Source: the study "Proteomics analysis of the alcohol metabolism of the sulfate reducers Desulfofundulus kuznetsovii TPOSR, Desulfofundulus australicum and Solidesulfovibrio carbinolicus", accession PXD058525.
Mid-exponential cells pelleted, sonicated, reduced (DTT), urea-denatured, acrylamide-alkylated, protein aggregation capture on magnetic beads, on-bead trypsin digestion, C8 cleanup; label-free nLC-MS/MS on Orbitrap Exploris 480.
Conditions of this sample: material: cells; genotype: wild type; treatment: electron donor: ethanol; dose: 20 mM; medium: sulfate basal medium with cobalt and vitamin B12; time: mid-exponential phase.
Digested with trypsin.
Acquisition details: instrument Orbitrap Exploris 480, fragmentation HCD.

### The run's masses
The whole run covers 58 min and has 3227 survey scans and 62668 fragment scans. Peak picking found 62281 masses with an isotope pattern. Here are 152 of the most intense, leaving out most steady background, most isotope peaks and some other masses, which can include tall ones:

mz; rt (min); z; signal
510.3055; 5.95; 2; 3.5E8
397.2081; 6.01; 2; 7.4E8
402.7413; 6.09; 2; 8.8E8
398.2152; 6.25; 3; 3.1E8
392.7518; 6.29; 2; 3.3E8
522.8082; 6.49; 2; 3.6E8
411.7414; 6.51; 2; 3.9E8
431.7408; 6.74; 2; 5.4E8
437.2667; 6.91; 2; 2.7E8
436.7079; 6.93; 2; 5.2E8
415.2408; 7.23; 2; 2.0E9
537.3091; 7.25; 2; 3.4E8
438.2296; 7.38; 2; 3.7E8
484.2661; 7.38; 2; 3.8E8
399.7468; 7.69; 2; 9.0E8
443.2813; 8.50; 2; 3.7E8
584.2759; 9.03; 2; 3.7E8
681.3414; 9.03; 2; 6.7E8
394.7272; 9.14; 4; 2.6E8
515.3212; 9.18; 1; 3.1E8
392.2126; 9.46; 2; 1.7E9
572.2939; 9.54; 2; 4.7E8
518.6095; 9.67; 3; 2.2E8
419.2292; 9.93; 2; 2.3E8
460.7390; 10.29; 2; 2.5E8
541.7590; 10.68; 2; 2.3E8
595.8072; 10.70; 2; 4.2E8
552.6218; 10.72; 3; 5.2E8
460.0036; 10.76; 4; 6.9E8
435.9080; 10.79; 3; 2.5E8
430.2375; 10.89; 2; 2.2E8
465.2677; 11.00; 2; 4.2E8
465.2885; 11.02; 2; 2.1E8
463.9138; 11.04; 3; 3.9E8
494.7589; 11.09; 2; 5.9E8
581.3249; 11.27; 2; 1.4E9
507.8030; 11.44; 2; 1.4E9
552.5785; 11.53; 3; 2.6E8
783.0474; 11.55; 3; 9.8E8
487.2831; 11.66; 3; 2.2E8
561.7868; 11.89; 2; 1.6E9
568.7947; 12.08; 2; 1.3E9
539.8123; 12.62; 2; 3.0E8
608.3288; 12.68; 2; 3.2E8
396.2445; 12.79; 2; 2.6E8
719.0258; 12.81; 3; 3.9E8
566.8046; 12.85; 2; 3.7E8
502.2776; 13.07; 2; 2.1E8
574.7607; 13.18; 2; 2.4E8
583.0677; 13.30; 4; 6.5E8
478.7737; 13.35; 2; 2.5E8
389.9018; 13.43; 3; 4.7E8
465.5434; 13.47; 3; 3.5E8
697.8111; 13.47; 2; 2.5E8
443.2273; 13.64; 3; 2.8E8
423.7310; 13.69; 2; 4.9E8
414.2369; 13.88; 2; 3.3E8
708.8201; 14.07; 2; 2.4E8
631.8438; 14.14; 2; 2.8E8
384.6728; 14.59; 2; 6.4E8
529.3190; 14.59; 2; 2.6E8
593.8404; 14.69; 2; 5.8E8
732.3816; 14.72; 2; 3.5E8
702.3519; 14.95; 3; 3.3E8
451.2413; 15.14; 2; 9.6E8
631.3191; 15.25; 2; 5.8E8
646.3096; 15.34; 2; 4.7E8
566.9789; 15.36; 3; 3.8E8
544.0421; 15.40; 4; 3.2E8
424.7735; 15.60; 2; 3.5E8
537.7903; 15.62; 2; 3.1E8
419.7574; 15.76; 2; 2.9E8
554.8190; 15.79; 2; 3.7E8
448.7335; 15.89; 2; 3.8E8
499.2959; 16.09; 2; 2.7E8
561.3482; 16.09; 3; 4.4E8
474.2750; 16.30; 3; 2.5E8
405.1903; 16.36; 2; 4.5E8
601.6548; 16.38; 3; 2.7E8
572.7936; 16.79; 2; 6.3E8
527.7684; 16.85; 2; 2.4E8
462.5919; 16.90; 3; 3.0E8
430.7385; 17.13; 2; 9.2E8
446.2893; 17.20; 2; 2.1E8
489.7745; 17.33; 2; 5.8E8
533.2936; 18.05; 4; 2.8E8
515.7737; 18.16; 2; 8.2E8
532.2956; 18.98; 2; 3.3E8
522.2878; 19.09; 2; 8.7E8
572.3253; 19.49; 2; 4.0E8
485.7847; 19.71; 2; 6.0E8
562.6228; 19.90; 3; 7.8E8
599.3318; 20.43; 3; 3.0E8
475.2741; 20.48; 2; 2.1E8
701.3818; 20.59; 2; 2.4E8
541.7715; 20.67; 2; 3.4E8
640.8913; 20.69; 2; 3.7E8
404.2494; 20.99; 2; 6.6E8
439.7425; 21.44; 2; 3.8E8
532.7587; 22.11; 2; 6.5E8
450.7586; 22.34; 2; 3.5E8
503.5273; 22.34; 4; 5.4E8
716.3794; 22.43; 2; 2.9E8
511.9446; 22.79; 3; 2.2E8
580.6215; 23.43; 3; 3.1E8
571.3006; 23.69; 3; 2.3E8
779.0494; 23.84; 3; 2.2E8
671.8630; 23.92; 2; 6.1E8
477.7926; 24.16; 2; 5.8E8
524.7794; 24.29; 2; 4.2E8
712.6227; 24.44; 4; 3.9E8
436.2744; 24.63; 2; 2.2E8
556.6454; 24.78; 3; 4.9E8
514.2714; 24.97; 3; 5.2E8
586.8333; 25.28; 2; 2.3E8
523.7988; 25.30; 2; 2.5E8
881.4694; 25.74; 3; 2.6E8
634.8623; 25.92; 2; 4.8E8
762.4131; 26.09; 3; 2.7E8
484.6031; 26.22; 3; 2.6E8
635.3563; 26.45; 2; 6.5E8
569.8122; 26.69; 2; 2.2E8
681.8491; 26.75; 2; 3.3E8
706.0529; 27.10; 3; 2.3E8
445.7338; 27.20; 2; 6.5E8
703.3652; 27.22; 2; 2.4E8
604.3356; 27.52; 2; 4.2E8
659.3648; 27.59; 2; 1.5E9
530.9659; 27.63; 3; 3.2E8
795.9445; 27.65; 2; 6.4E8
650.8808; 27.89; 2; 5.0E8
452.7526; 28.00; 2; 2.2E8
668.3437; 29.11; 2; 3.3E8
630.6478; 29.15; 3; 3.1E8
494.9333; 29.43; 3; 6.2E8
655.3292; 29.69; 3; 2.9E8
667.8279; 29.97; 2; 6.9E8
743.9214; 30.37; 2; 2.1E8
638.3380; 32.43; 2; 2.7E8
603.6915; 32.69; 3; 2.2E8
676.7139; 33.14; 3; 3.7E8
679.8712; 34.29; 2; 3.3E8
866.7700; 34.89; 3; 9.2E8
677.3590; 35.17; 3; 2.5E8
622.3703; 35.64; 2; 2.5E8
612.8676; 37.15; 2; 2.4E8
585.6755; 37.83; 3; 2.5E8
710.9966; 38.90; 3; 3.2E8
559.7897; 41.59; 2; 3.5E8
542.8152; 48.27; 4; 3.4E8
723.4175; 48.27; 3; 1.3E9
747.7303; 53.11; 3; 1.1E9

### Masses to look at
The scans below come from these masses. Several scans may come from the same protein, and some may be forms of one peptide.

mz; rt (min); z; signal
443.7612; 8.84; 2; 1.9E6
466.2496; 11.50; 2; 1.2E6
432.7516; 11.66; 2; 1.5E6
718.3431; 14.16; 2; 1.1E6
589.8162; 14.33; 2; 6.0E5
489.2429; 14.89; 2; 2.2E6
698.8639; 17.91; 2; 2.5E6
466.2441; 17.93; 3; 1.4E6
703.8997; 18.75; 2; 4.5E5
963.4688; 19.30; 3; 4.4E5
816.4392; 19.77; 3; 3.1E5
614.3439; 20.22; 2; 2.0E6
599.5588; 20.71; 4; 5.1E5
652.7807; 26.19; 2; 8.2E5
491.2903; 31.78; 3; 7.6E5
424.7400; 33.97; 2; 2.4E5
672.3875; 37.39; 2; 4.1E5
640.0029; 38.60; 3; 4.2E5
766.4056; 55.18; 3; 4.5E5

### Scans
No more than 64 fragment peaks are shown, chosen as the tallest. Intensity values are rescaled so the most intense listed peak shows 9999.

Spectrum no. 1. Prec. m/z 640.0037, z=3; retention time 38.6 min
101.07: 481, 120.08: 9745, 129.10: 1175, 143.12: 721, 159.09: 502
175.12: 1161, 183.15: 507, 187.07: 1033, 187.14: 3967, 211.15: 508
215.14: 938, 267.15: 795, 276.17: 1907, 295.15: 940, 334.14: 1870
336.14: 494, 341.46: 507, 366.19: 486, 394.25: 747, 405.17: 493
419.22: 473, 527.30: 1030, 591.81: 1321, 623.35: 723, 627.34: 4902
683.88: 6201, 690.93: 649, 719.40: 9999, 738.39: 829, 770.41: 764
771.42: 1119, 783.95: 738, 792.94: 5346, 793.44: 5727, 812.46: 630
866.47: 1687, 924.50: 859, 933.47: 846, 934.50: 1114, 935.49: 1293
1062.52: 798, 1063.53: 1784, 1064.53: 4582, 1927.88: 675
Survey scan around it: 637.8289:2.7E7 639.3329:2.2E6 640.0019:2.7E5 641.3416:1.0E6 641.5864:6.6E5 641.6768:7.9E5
Ions assigned: 175.12 y_1 +R, 276.17 y_2 +T, 394.25 y_6^2, 527.30 y_8^2 +HE, 591.81 y_9^2 +E, 627.34 y_10^2 +A, 683.88 y_11^2 +L, 719.40 y_12^2 +A, 792.94 y_13^2 +F, 866.47 y_14^2 +F, 187.07 b_2 +AD, 334.14 b_3 +F, 267.15 int FF-CO, 295.15 int FF, 366.19 int FFA, 120.08 Imm-F, 793.44 y_13^2+i
Proposed peptides:
#1 ADFFALAEHELRLETR 0.99
From: Cytidyltransferase (C3Y92_20335, A0A4V0YRF5, Solidesulfovibrio carbinolicus)

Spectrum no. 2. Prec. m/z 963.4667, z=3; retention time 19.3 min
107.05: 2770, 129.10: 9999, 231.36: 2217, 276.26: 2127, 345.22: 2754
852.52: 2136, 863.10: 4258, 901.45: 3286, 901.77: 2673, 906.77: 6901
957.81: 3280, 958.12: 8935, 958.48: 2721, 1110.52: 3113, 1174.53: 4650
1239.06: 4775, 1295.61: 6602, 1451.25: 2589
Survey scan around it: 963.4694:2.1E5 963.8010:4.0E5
Ions assigned: none
Proposed peptides: no peptide assigned

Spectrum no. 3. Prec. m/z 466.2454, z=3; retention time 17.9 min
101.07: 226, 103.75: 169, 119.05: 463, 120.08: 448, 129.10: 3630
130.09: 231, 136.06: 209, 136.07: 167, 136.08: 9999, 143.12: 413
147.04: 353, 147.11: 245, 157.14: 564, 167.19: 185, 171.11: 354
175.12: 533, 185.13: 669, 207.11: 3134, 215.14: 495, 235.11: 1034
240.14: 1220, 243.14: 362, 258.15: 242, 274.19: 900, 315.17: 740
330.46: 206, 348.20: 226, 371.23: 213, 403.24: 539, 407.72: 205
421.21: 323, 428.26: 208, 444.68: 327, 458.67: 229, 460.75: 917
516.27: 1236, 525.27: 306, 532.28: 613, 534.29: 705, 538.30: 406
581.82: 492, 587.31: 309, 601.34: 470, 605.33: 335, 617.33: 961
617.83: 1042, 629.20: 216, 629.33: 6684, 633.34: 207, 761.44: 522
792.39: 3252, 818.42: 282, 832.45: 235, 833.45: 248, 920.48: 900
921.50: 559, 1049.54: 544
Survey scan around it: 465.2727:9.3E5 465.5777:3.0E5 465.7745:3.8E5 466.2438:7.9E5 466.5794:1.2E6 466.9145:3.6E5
Ions assigned: 175.12 y_1 +R, 274.19 y_2 +V, 403.24 y_3 +E, 532.28 y_4 +E, 629.33 y_5 +P, 315.17 y_5^2, 792.39 y_6 +Y, 920.48 y_7 +K, 460.75 y_7^2, 1049.54 y_8 +E, 525.27 y_8^2, 581.82 y_9^2 +L, 617.33 y_10^2 +A, 235.11 b_2 +YA, 348.20 b_3 +L, 605.33 b_5 +EK, 516.27 y_8-H2O^2, 207.11 a_2, 157.14 int AL-CO, 185.13 int AL, 215.14 int LE-CO, 240.14 int EK-H2O, 243.14 int LE, 258.15 int EK, 371.23 int LEK, 421.21 int EKY, 136.08 Imm-Y, 617.83 y_10^2+i
Proposed peptides:
#1 YALEKYPEEVR 0.99
From: Ribonucleoside triphosphate reductase (C3Y92_19210, A0A4V0YRB8, Solidesulfovibrio carbinolicus)

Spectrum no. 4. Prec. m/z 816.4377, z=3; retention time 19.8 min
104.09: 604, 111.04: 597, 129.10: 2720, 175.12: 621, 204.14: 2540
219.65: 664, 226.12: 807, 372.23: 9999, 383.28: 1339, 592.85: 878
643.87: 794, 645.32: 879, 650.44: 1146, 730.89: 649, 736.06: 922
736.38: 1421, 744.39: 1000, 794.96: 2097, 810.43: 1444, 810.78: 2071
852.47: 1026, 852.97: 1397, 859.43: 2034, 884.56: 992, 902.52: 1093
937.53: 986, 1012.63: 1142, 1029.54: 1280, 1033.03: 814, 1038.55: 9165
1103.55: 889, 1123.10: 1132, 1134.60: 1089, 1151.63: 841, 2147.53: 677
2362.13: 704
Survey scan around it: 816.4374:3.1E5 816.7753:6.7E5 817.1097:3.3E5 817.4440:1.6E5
Ions assigned: 204.14 y_2 +GK, 372.23 y_4 +PA, 645.32 y_7 +ASD, 744.39 y_8 +V, 859.43 y_9 +D, 1134.60 y_11 +FK, 1033.03 y_20^2, 383.28 b_3 +IIR, 650.44 b_6 +PAV, 884.56 b_8 +YA, 1012.63 b_9 +K, 592.85 b_11^2 +GD, 730.89 b_13^2 +EF, 794.96 b_14^2 +K, 852.47 b_15^2 +D, 937.53 b_17^2 +VA, 1038.55 b_19^2 +SD, 129.10 y_1-H2O, 1029.54 b_19-H2O^2, 810.43 precursor-H2O^3, 810.78 precursor-NH3^3, 226.12 int PAG, 852.97 b_15^2+i
Proposed peptides:
#1 IIRPAVYAKGDEFKDVASDPAGK 0.99
From: Cytidyltransferase (C3Y92_20335, A0A4V0YRF5, Solidesulfovibrio carbinolicus)

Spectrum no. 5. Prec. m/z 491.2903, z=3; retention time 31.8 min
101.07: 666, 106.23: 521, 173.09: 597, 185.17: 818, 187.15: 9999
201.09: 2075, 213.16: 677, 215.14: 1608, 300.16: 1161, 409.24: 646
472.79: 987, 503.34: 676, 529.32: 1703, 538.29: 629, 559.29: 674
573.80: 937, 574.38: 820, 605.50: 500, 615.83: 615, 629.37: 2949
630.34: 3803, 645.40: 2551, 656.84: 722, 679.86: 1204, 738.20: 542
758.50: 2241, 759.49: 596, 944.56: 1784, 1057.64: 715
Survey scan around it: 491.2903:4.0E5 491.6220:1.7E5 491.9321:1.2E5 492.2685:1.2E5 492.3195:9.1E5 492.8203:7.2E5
Ions assigned: 503.34 y_4, 645.40 y_6 +AA, 758.50 y_7 +I, 944.56 y_9 +GE, 472.79 y_9^2, 1057.64 y_10 +L, 529.32 y_10^2, 629.37 y_12^2 +AE, 215.14 b_2 +TI, 187.15 a_2, 173.09 int AE-CO, 201.09 int AE, 300.16 int ELG
Proposed peptides:
#1 TIAELGEIAASLRK 0.90
From: Cytidyltransferase (C3Y92_20335, A0A4V0YRF5, Solidesulfovibrio carbinolicus)

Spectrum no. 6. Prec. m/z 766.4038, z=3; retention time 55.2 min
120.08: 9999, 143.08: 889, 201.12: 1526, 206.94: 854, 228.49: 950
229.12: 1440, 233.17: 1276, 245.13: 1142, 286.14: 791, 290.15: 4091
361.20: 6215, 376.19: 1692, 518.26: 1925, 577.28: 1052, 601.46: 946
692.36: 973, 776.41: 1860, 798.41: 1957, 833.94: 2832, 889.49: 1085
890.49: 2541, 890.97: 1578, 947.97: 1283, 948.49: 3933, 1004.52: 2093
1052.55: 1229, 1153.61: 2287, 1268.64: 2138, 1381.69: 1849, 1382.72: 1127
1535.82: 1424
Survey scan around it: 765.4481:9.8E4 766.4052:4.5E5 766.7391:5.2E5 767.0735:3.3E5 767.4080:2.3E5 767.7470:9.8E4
Ions assigned: 361.20 y_2 +WR, 577.28 y_4 +TD, 776.41 y_6 +AK, 889.49 y_7 +I, 1052.55 y_8 +Y, 1153.61 y_9 +T, 1268.64 y_10 +D, 1381.69 y_11 +I, 798.41 y_13^2 +DV, 833.94 y_14^2 +A, 947.97 y_16^2 +DI, 1004.52 y_17^2 +L, 143.08 b_2 +AA, 290.15 b_3 +F, 518.26 b_5 +LD, 201.12 int LD-CO, 229.12 int LD, 286.14 int ADV, 376.19 int FLD, 120.08 Imm-F
Proposed peptides:
#1 AAFLDIADVIDTYIAKTDWR 0.99
From: Ribonucleoside triphosphate reductase (C3Y92_19210, A0A4V0YRB8, Solidesulfovibrio carbinolicus)

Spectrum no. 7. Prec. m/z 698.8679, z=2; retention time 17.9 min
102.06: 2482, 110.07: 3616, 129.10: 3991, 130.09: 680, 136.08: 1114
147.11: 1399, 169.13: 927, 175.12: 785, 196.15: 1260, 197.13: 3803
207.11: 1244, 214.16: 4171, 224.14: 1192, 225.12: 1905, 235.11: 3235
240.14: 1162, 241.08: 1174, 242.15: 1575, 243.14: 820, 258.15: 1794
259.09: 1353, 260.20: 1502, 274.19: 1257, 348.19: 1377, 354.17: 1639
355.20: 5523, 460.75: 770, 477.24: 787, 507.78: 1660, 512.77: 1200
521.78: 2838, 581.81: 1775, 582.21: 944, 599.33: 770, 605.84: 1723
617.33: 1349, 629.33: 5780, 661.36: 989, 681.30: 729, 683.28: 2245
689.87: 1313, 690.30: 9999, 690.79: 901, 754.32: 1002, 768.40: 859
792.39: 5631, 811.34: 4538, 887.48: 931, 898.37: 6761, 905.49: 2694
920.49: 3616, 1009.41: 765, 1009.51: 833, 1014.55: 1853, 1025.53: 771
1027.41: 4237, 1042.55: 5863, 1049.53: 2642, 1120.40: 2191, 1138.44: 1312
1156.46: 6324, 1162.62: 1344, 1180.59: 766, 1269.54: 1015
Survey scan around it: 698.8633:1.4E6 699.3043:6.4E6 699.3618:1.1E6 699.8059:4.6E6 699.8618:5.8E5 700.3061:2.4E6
Same neutral mass as scan 3, in a different charge state and at about the same time. Recurring here: scan 3's y_2, y_5, y_6, y_7, y_7^2, y_8, y_9^2 and y_10^2.
Ions assigned: 175.12 y_1 +R, 274.19 y_2 +V, 629.33 y_5 +PEE, 792.39 y_6 +Y, 920.49 y_7 +K, 460.75 y_7^2, 1049.53 y_8 +E, 1162.62 y_9 +L, 581.81 y_9^2, 617.33 y_10^2 +A, 235.11 b_2 +YA, 348.19 b_3 +L, 477.24 b_4 +E, 768.40 b_6 +KY, 207.11 a_2, 102.06 Imm-E, 136.08 Imm-Y
Proposed peptides:
#1 YALEKYPEEVR 0.90
From: Ribonucleoside triphosphate reductase (C3Y92_19210, A0A4V0YRB8, Solidesulfovibrio carbinolicus)

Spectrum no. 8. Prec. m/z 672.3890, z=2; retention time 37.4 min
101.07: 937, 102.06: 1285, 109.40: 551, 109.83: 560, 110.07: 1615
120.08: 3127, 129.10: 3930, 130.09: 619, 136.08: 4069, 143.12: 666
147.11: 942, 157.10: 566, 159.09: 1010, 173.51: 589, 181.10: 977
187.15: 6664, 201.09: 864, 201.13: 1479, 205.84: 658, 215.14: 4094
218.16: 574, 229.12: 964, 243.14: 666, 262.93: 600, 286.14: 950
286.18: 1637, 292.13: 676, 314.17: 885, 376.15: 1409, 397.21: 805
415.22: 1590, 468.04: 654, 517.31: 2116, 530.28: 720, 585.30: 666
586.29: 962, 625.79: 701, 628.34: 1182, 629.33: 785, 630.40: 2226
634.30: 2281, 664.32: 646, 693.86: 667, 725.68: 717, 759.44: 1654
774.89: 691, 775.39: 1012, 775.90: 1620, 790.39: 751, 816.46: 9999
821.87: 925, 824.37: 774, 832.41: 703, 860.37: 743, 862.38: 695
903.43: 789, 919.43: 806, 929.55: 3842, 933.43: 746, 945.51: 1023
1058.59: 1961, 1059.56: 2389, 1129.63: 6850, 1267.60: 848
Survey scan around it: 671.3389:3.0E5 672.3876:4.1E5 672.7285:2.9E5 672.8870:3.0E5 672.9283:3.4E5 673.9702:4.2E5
Relative to scan 5, this peptide measures about 128.09 Da lighter. Recurring here: that scan's b_2. Shifted by that mass: scan 5's y_6 to 517.31 (y_5 here), y_7 to 630.40 (y_6 here), y_9 to 816.46 (y_8 here), y_10 to 929.55 (y_9 here).
Ions assigned: 517.31 y_5, 630.40 y_6 +I, 759.44 y_7 +E, 816.46 y_8 +G, 929.55 y_9 +L, 1058.59 y_10 +E, 1129.63 y_11 +A, 215.14 b_2 +TI, 286.18 b_3 +A, 415.22 b_4 +E, 397.21 b_4-H2O, 187.15 a_2, 201.09 int AE, 201.13 int SL, 243.14 int EL, 314.17 int IAE, 102.06 Imm-E
Proposed peptides:
#1 TIAELGEIAASLR 0.90
From: Cytidyltransferase (C3Y92_20335, A0A4V0YRF5, Solidesulfovibrio carbinolicus)

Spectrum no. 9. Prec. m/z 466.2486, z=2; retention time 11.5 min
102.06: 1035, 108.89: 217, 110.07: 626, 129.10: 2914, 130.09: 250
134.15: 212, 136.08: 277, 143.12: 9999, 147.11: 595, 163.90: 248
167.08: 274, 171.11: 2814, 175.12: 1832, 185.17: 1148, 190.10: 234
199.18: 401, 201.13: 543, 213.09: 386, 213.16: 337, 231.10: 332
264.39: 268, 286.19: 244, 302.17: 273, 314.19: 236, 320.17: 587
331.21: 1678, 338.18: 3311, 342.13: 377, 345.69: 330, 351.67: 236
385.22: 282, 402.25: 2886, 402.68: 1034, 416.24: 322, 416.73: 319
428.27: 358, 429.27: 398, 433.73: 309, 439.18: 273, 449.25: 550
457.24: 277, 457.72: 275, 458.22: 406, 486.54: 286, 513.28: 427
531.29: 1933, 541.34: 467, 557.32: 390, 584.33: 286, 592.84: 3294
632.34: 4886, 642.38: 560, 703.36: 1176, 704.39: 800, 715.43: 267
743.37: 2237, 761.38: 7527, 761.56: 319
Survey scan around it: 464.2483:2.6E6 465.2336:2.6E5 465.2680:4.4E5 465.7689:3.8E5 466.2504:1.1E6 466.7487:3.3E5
Ions assigned: 175.12 y_1 +R, 331.21 y_3 +GV, 402.25 y_4 +A, 531.29 y_5 +E, 632.34 y_6 +T, 761.38 y_7 +E, 171.11 b_2 +GI, 314.19 y_3-NH3, 385.22 y_4-NH3, 513.28 y_5-H2O, 743.37 y_7-H2O, 143.12 a_2, 457.24 precursor-H2O^2, 213.09 int ET-H2O, 231.10 int ET, 102.06 Imm-E
Proposed peptides:
#1 GIETEAGVR 0.99
From: Ribonucleoside triphosphate reductase (C3Y92_19210, A0A4V0YRB8, Solidesulfovibrio carbinolicus)

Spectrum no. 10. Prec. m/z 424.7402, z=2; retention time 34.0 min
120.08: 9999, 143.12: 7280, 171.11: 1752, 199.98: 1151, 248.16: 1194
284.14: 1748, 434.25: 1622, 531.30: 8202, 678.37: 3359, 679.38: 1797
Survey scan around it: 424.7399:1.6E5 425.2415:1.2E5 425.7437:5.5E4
Ions assigned: 248.16 y_2 +TK, 434.25 y_3 +W, 531.30 y_4 +P, 678.37 y_5 +F, 171.11 b_2 +GL, 143.12 a_2, 284.14 int PW, 120.08 Imm-F
Proposed peptides:
#1 GLFPWTK 0.99
From: Ribonucleoside triphosphate reductase (C3Y92_19210, A0A4V0YRB8, Solidesulfovibrio carbinolicus)

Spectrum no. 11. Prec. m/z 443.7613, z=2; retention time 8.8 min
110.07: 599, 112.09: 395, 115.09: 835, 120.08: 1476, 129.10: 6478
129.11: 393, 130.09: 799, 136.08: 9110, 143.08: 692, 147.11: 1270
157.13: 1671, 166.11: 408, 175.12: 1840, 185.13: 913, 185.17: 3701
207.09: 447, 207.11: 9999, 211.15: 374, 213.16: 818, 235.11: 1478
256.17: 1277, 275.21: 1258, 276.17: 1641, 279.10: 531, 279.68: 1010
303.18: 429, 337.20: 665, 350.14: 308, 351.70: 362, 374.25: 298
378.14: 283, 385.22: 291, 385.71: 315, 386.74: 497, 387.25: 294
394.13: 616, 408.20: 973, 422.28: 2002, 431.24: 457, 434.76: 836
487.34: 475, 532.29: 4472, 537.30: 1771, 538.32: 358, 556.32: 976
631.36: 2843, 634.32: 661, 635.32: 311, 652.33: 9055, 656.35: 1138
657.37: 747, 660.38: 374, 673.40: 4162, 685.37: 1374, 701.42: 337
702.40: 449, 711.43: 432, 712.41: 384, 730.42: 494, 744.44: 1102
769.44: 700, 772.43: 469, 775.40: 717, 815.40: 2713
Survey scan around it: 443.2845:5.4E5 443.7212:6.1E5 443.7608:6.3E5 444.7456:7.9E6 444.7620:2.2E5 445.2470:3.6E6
Ions assigned: 175.12 y_1 +R, 303.18 y_3 +GA, 431.24 y_4 +Q, 532.29 y_5 +T, 631.36 y_6 +V, 744.44 y_7 +L, 143.08 b_2 +AA, 256.17 b_3 +L, 712.41 b_8, 115.09 a_2, 434.76 precursor-H2O^2, 112.09 Imm-R-NH3, 129.11 Imm-R
Proposed peptides:
#1 AALVTQGAR 0.99
From: Cytidyltransferase (C3Y92_20335, A0A4V0YRF5, Solidesulfovibrio carbinolicus)
Probable second peptide in the scan: AYDDFKK, 2+, precursor 443.72. Ions: 147.11 y_1, 235.11 b_2, 275.21 y_2, 350.14 b_3, 422.28 y_3, 537.30 y_4, 652.33 y_5, 815.40 y_6

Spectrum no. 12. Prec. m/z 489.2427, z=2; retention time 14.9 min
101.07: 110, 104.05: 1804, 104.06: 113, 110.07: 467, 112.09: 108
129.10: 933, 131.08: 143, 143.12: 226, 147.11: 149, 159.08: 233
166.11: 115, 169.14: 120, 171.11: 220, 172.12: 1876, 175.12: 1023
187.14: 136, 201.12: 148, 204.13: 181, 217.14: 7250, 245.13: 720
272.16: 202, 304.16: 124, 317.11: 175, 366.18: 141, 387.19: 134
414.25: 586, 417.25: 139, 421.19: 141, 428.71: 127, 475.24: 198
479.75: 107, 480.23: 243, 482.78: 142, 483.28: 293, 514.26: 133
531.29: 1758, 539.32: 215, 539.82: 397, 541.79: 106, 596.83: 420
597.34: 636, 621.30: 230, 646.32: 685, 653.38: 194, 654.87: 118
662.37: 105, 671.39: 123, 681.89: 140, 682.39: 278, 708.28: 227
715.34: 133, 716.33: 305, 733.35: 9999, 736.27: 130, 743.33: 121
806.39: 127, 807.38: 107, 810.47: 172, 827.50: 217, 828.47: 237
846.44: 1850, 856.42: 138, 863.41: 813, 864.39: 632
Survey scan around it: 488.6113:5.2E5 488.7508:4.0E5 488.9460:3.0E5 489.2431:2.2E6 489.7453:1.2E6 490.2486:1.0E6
Ions assigned: 175.12 y_1 +R, 304.16 y_2 +E, 417.25 y_3 +L, 531.29 y_4 +N, 646.32 y_5 +D, 733.35 y_6 +S, 846.44 y_7 +I, 245.13 b_2 +MI, 514.26 y_4-NH3, 715.34 y_6-H2O, 716.33 y_6-NH3, 217.14 a_2, 201.12 int IS, 317.11 int SDN, 104.05 Imm-M, 112.09 Imm-R-NH3
Proposed peptides:
#1 MISDNLER 0.99
From: Ribonucleoside triphosphate reductase (C3Y92_19210, A0A4V0YRB8, Solidesulfovibrio carbinolicus)

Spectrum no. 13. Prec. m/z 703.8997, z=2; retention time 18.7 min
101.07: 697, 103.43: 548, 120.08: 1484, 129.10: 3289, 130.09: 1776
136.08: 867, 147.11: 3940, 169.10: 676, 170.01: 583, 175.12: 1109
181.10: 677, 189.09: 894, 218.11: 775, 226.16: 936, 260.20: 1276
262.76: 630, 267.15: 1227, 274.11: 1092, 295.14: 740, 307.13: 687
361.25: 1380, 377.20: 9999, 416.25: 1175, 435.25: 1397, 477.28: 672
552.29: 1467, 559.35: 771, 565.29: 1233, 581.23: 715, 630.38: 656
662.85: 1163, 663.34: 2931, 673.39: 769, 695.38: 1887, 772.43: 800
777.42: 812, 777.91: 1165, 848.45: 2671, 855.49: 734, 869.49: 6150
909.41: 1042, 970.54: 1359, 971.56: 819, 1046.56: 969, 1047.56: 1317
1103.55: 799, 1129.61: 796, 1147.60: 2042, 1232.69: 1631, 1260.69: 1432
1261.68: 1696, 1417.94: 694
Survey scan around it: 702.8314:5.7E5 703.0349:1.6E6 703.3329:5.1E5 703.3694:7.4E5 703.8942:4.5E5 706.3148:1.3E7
Ions assigned: 147.11 y_1 +K, 260.20 y_2 +L, 361.25 y_3 +T, 559.35 y_5 +PT, 630.38 y_6 +A, 855.49 y_8 +PQ, 295.14 b_2 +FF, 552.29 b_4 +TR, 777.42 b_6 +PQ, 848.45 b_7 +A, 1046.56 b_9 +PT, 1147.60 b_10 +T, 1260.69 b_11 +L, 129.10 y_1-H2O, 130.09 y_1-NH3, 565.29 b_10-H2O^2, 267.15 a_2, 1232.69 a_11, 695.38 precursor-NH3^2, 101.07 Imm-Q, 120.08 Imm-F
Proposed peptides:
#1 FFTRPQAPTTLK 0.99
From: Cytidyltransferase (C3Y92_20335, A0A4V0YRF5, Solidesulfovibrio carbinolicus)

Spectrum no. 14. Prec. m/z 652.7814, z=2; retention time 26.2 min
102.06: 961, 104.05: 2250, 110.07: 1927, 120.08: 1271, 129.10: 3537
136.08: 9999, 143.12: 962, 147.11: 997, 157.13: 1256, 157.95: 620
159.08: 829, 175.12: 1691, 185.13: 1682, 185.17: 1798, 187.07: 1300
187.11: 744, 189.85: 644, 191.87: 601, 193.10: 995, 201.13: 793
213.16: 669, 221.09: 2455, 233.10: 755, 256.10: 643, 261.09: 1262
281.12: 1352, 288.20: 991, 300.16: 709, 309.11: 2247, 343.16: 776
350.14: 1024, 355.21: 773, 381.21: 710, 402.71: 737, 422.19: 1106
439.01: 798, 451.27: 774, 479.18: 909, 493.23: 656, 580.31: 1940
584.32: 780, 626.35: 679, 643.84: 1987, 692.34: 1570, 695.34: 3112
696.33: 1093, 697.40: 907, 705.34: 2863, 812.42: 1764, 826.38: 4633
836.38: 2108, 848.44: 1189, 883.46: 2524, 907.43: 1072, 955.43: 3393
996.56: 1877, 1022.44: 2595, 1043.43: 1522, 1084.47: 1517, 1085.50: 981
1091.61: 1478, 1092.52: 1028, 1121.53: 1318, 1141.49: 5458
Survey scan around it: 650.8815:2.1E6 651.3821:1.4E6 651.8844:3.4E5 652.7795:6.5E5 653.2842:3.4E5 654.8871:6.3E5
Ions assigned: 175.12 y_1 +R, 288.20 y_2 +L, 451.27 y_3 +Y, 580.31 y_4 +E, 695.34 y_5 +D, 826.38 y_6 +M, 955.43 y_7 +E, 1084.47 y_8 +E, 1141.49 y_9 +G, 221.09 b_2 +YG, 350.14 b_3 +E, 479.18 b_4 +E, 193.10 a_2, 102.06 Imm-E, 104.05 Imm-M, 136.08 Imm-Y
Proposed peptides:
#1 YGEEMDEYLR 0.99
From: Cytidyltransferase (C3Y92_20335, A0A4V0YRF5, Solidesulfovibrio carbinolicus)

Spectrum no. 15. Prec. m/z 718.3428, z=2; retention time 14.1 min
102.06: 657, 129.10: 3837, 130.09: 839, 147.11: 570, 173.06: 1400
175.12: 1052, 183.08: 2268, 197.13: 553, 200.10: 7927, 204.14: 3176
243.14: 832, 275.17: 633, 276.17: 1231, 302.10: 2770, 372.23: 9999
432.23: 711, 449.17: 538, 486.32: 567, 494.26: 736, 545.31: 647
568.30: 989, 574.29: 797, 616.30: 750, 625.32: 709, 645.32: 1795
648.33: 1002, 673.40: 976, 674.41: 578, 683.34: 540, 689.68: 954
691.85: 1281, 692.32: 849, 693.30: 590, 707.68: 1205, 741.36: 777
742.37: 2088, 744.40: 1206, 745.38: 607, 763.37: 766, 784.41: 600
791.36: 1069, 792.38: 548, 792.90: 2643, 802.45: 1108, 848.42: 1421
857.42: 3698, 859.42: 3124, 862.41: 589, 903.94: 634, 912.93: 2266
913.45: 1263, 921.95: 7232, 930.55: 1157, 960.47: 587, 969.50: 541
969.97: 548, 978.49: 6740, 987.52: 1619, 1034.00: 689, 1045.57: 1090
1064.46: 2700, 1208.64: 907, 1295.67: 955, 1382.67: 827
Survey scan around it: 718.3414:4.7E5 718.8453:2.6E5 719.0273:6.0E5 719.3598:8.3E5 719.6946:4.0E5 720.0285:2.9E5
Against scan 4, the neutral mass is about 1011.62 Da lighter. Shared peaks include scan 4's y_2, y_4, y_7, y_8 and y_9.
Ions assigned: 147.11 y_1 +K, 204.14 y_2 +G, 275.17 y_3 +A, 372.23 y_4 +P, 574.29 y_6 +SD, 645.32 y_7 +A, 744.40 y_8 +V, 859.42 y_9 +D, 987.52 y_10 +K, 494.26 y_10^2, 173.06 b_2 +GD, 302.10 b_3 +E, 449.17 b_4 +F, 791.36 b_7 +KDV, 862.41 b_8 +A, 1064.46 b_10 +SD, 129.10 y_1-H2O, 130.09 y_1-NH3, 969.50 y_10-H2O, 102.06 Imm-E
Proposed peptides:
#1 GDEFKDVASDPAGK 0.99
From: Cytidyltransferase (C3Y92_20335, A0A4V0YRF5, Solidesulfovibrio carbinolicus)
Probable second peptide in the scan: AQIEETTSSYDKEKLQER, 3+, precursor 719.03. Ions: 175.12 y_1, 200.10 b_2, 545.31 y_4, 802.45 y_6, 930.55 y_7, 1045.57 y_8, 1208.64 y_9, 1295.67 y_10

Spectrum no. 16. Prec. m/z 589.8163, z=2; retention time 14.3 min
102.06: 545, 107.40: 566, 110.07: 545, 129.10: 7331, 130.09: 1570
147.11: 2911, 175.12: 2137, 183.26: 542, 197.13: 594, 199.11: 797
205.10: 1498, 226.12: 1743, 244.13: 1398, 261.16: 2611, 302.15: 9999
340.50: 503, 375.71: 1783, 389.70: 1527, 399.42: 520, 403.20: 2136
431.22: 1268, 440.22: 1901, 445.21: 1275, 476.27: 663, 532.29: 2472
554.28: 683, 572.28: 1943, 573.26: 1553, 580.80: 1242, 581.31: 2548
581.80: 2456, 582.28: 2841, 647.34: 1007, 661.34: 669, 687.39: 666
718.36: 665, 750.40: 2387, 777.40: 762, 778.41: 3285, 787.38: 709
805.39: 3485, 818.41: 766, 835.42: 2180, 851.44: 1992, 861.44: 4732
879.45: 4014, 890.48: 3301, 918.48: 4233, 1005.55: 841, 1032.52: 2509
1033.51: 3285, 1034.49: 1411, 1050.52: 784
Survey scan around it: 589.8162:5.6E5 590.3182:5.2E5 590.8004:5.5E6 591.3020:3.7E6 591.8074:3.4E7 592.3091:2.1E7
Ions assigned: 147.11 y_1 +K, 261.16 y_2 +N, 647.34 y_6, 532.29 b_4, 718.36 b_6 +EG, 805.39 b_7 +S, 403.20 b_7^2, 918.48 b_8 +L, 1032.52 b_9 +N, 129.10 y_1-H2O, 130.09 y_1-NH3, 244.13 y_2-NH3, 787.38 b_7-H2O, 777.40 a_7, 890.48 a_8, 102.06 Imm-E
Proposed peptides:
#1 RFIDEGSLNK 0.99
From: Cytidyltransferase (C3Y92_20335, A0A4V0YRF5, Solidesulfovibrio carbinolicus)

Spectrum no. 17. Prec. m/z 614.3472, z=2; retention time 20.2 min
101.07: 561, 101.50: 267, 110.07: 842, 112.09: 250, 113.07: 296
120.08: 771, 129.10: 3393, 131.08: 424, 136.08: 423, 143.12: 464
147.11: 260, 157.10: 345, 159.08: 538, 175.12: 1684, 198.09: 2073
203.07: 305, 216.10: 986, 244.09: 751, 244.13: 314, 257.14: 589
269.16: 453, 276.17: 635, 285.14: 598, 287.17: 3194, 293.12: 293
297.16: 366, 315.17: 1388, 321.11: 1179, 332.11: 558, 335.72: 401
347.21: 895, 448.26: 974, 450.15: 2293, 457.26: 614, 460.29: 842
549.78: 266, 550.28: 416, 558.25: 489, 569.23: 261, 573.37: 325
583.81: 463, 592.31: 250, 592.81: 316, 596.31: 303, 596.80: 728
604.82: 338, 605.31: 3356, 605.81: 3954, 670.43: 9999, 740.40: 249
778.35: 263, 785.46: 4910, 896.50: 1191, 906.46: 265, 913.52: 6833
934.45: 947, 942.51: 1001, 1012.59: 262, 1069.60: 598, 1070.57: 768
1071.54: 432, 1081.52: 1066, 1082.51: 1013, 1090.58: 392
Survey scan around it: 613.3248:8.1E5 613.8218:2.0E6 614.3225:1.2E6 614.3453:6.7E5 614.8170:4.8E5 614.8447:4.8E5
Ions assigned: 175.12 y_1 +R, 276.17 y_2 +T, 347.21 y_3 +A, 460.29 y_4 +L, 573.37 y_5 +I, 670.43 y_6 +P, 785.46 y_7 +D, 913.52 y_8 +Q, 457.26 y_8^2, 1012.59 y_9 +V, 1069.60 y_10 +G, 159.08 b_2 +AS, 216.10 b_3 +G, 315.17 b_4 +V, 558.25 b_6 +QD, 896.50 y_8-NH3, 448.26 y_8-H2O^2, 198.09 b_3-H2O, 297.16 b_4-H2O, 131.08 a_2, 287.17 a_4, 129.10 int GV-CO, 157.10 int GV, 244.09 int QD, 244.13 int SGV, 101.07 Imm-Q, 112.09 Imm-R-NH3
Proposed peptides:
#1 ASGVQDPILATR 0.90
From: Ribonucleoside triphosphate reductase (C3Y92_19210, A0A4V0YRB8, Solidesulfovibrio carbinolicus)

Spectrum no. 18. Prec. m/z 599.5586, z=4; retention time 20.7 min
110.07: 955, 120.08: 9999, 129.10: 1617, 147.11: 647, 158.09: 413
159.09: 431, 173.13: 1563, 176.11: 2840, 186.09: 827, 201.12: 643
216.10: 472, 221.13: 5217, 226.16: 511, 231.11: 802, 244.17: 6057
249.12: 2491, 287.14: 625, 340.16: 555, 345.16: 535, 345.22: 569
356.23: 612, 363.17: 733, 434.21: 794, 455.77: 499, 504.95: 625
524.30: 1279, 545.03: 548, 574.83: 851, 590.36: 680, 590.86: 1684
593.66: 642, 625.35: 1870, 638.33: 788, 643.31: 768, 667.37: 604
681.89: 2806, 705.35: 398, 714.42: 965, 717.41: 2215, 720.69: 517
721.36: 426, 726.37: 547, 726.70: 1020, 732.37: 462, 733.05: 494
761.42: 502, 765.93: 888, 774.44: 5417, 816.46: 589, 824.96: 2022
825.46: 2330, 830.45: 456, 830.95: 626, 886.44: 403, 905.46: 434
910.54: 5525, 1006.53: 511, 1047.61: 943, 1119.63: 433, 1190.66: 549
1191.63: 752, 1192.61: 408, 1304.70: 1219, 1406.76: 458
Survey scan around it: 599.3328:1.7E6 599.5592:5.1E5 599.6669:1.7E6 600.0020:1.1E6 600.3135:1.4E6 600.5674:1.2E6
Ions assigned: none
Proposed peptides: not identified

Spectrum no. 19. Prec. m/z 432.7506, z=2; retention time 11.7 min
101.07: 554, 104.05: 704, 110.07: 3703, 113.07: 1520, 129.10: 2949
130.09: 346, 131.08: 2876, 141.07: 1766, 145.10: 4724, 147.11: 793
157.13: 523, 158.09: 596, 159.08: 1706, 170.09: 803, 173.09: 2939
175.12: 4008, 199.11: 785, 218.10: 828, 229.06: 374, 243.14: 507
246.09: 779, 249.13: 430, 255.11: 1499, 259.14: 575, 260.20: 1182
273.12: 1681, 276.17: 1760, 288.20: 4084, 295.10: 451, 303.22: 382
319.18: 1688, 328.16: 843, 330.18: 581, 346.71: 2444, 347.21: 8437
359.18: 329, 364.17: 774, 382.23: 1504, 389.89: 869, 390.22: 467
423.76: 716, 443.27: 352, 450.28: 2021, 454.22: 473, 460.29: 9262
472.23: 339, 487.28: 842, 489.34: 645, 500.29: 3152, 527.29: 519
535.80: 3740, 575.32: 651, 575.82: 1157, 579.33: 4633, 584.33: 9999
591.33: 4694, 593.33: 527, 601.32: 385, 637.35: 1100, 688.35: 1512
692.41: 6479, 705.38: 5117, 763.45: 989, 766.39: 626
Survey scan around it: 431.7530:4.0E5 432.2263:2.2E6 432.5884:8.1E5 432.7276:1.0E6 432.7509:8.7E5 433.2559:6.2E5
Ions assigned: 175.12 y_1 +R, 303.22 y_2 +K, 450.28 y_3 +F, 579.33 y_4 +E, 692.41 y_5 +L, 346.71 y_5^2, 763.45 y_6 +A, 382.23 y_6^2, 173.09 b_2 +TA, 158.09 y_1-NH3, 145.10 a_2
Proposed peptides:
#1 TALEFKR 0.90
From: Ribonucleoside triphosphate reductase (C3Y92_19210, A0A4V0YRB8, Solidesulfovibrio carbinolicus)
Probable second peptide in the scan: GTNMLATR, 2+, precursor 432.23. Ions: 159.08 b_2, 273.12 b_3, 276.17 y_2, 347.21 y_3, 460.29 y_4, 591.33 y_5, 705.38 y_6

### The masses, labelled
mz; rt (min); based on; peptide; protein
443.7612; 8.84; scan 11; AALVTQGAR; Cytidyltransferase (A0A4V0YRF5)
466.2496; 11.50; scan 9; GIETEAGVR; Ribonucleoside triphosphate reductase (A0A4V0YRB8)
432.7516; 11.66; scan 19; TALEFKR; Ribonucleoside triphosphate reductase (A0A4V0YRB8)
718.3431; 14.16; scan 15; GDEFKDVASDPAGK; Cytidyltransferase (A0A4V0YRF5)
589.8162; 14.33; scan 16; RFIDEGSLNK; Cytidyltransferase (A0A4V0YRF5)
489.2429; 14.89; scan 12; MISDNLER; Ribonucleoside triphosphate reductase (A0A4V0YRB8)
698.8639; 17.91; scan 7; YALEKYPEEVR; Ribonucleoside triphosphate reductase (A0A4V0YRB8)
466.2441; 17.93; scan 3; YALEKYPEEVR; Ribonucleoside triphosphate reductase (A0A4V0YRB8)
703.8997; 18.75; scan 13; FFTRPQAPTTLK; Cytidyltransferase (A0A4V0YRF5)
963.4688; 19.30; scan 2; no label; -
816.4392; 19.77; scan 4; IIRPAVYAKGDEFKDVASDPAGK; Cytidyltransferase (A0A4V0YRF5)
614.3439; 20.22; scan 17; ASGVQDPILATR; Ribonucleoside triphosphate reductase (A0A4V0YRB8)
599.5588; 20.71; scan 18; no label; -
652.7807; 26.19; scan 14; YGEEMDEYLR; Cytidyltransferase (A0A4V0YRF5)
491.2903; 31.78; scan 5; TIAELGEIAASLRK; Cytidyltransferase (A0A4V0YRF5)
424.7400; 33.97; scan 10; GLFPWTK; Ribonucleoside triphosphate reductase (A0A4V0YRB8)
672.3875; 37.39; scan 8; TIAELGEIAASLR; Cytidyltransferase (A0A4V0YRF5)
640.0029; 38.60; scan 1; ADFFALAEHELRLETR; Cytidyltransferase (A0A4V0YRF5)
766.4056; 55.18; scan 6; AAFLDIADVIDTYIAKTDWR; Ribonucleoside triphosphate reductase (A0A4V0YRB8)

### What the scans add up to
- Scans 1, 4, 5, 8, 11, 13, 14, 15 and 16: 9 peptides of Cytidyltransferase (C3Y92_20335, A0A4V0YRF5, Solidesulfovibrio carbinolicus). These scans cover residues 10-23, 107-129, 165-174, 279-290, 292-301, 382-397 and 418-426 of its 509 residues.
- Scans 3, 6, 7, 9, 10, 12, 17 and 19: 7 peptides of Ribonucleoside triphosphate reductase (C3Y92_19210, A0A4V0YRB8, Solidesulfovibrio carbinolicus). These scans cover residues 30-41, 98-117, 143-153, 438-444, 446-460 and 490-498 of its 684 residues.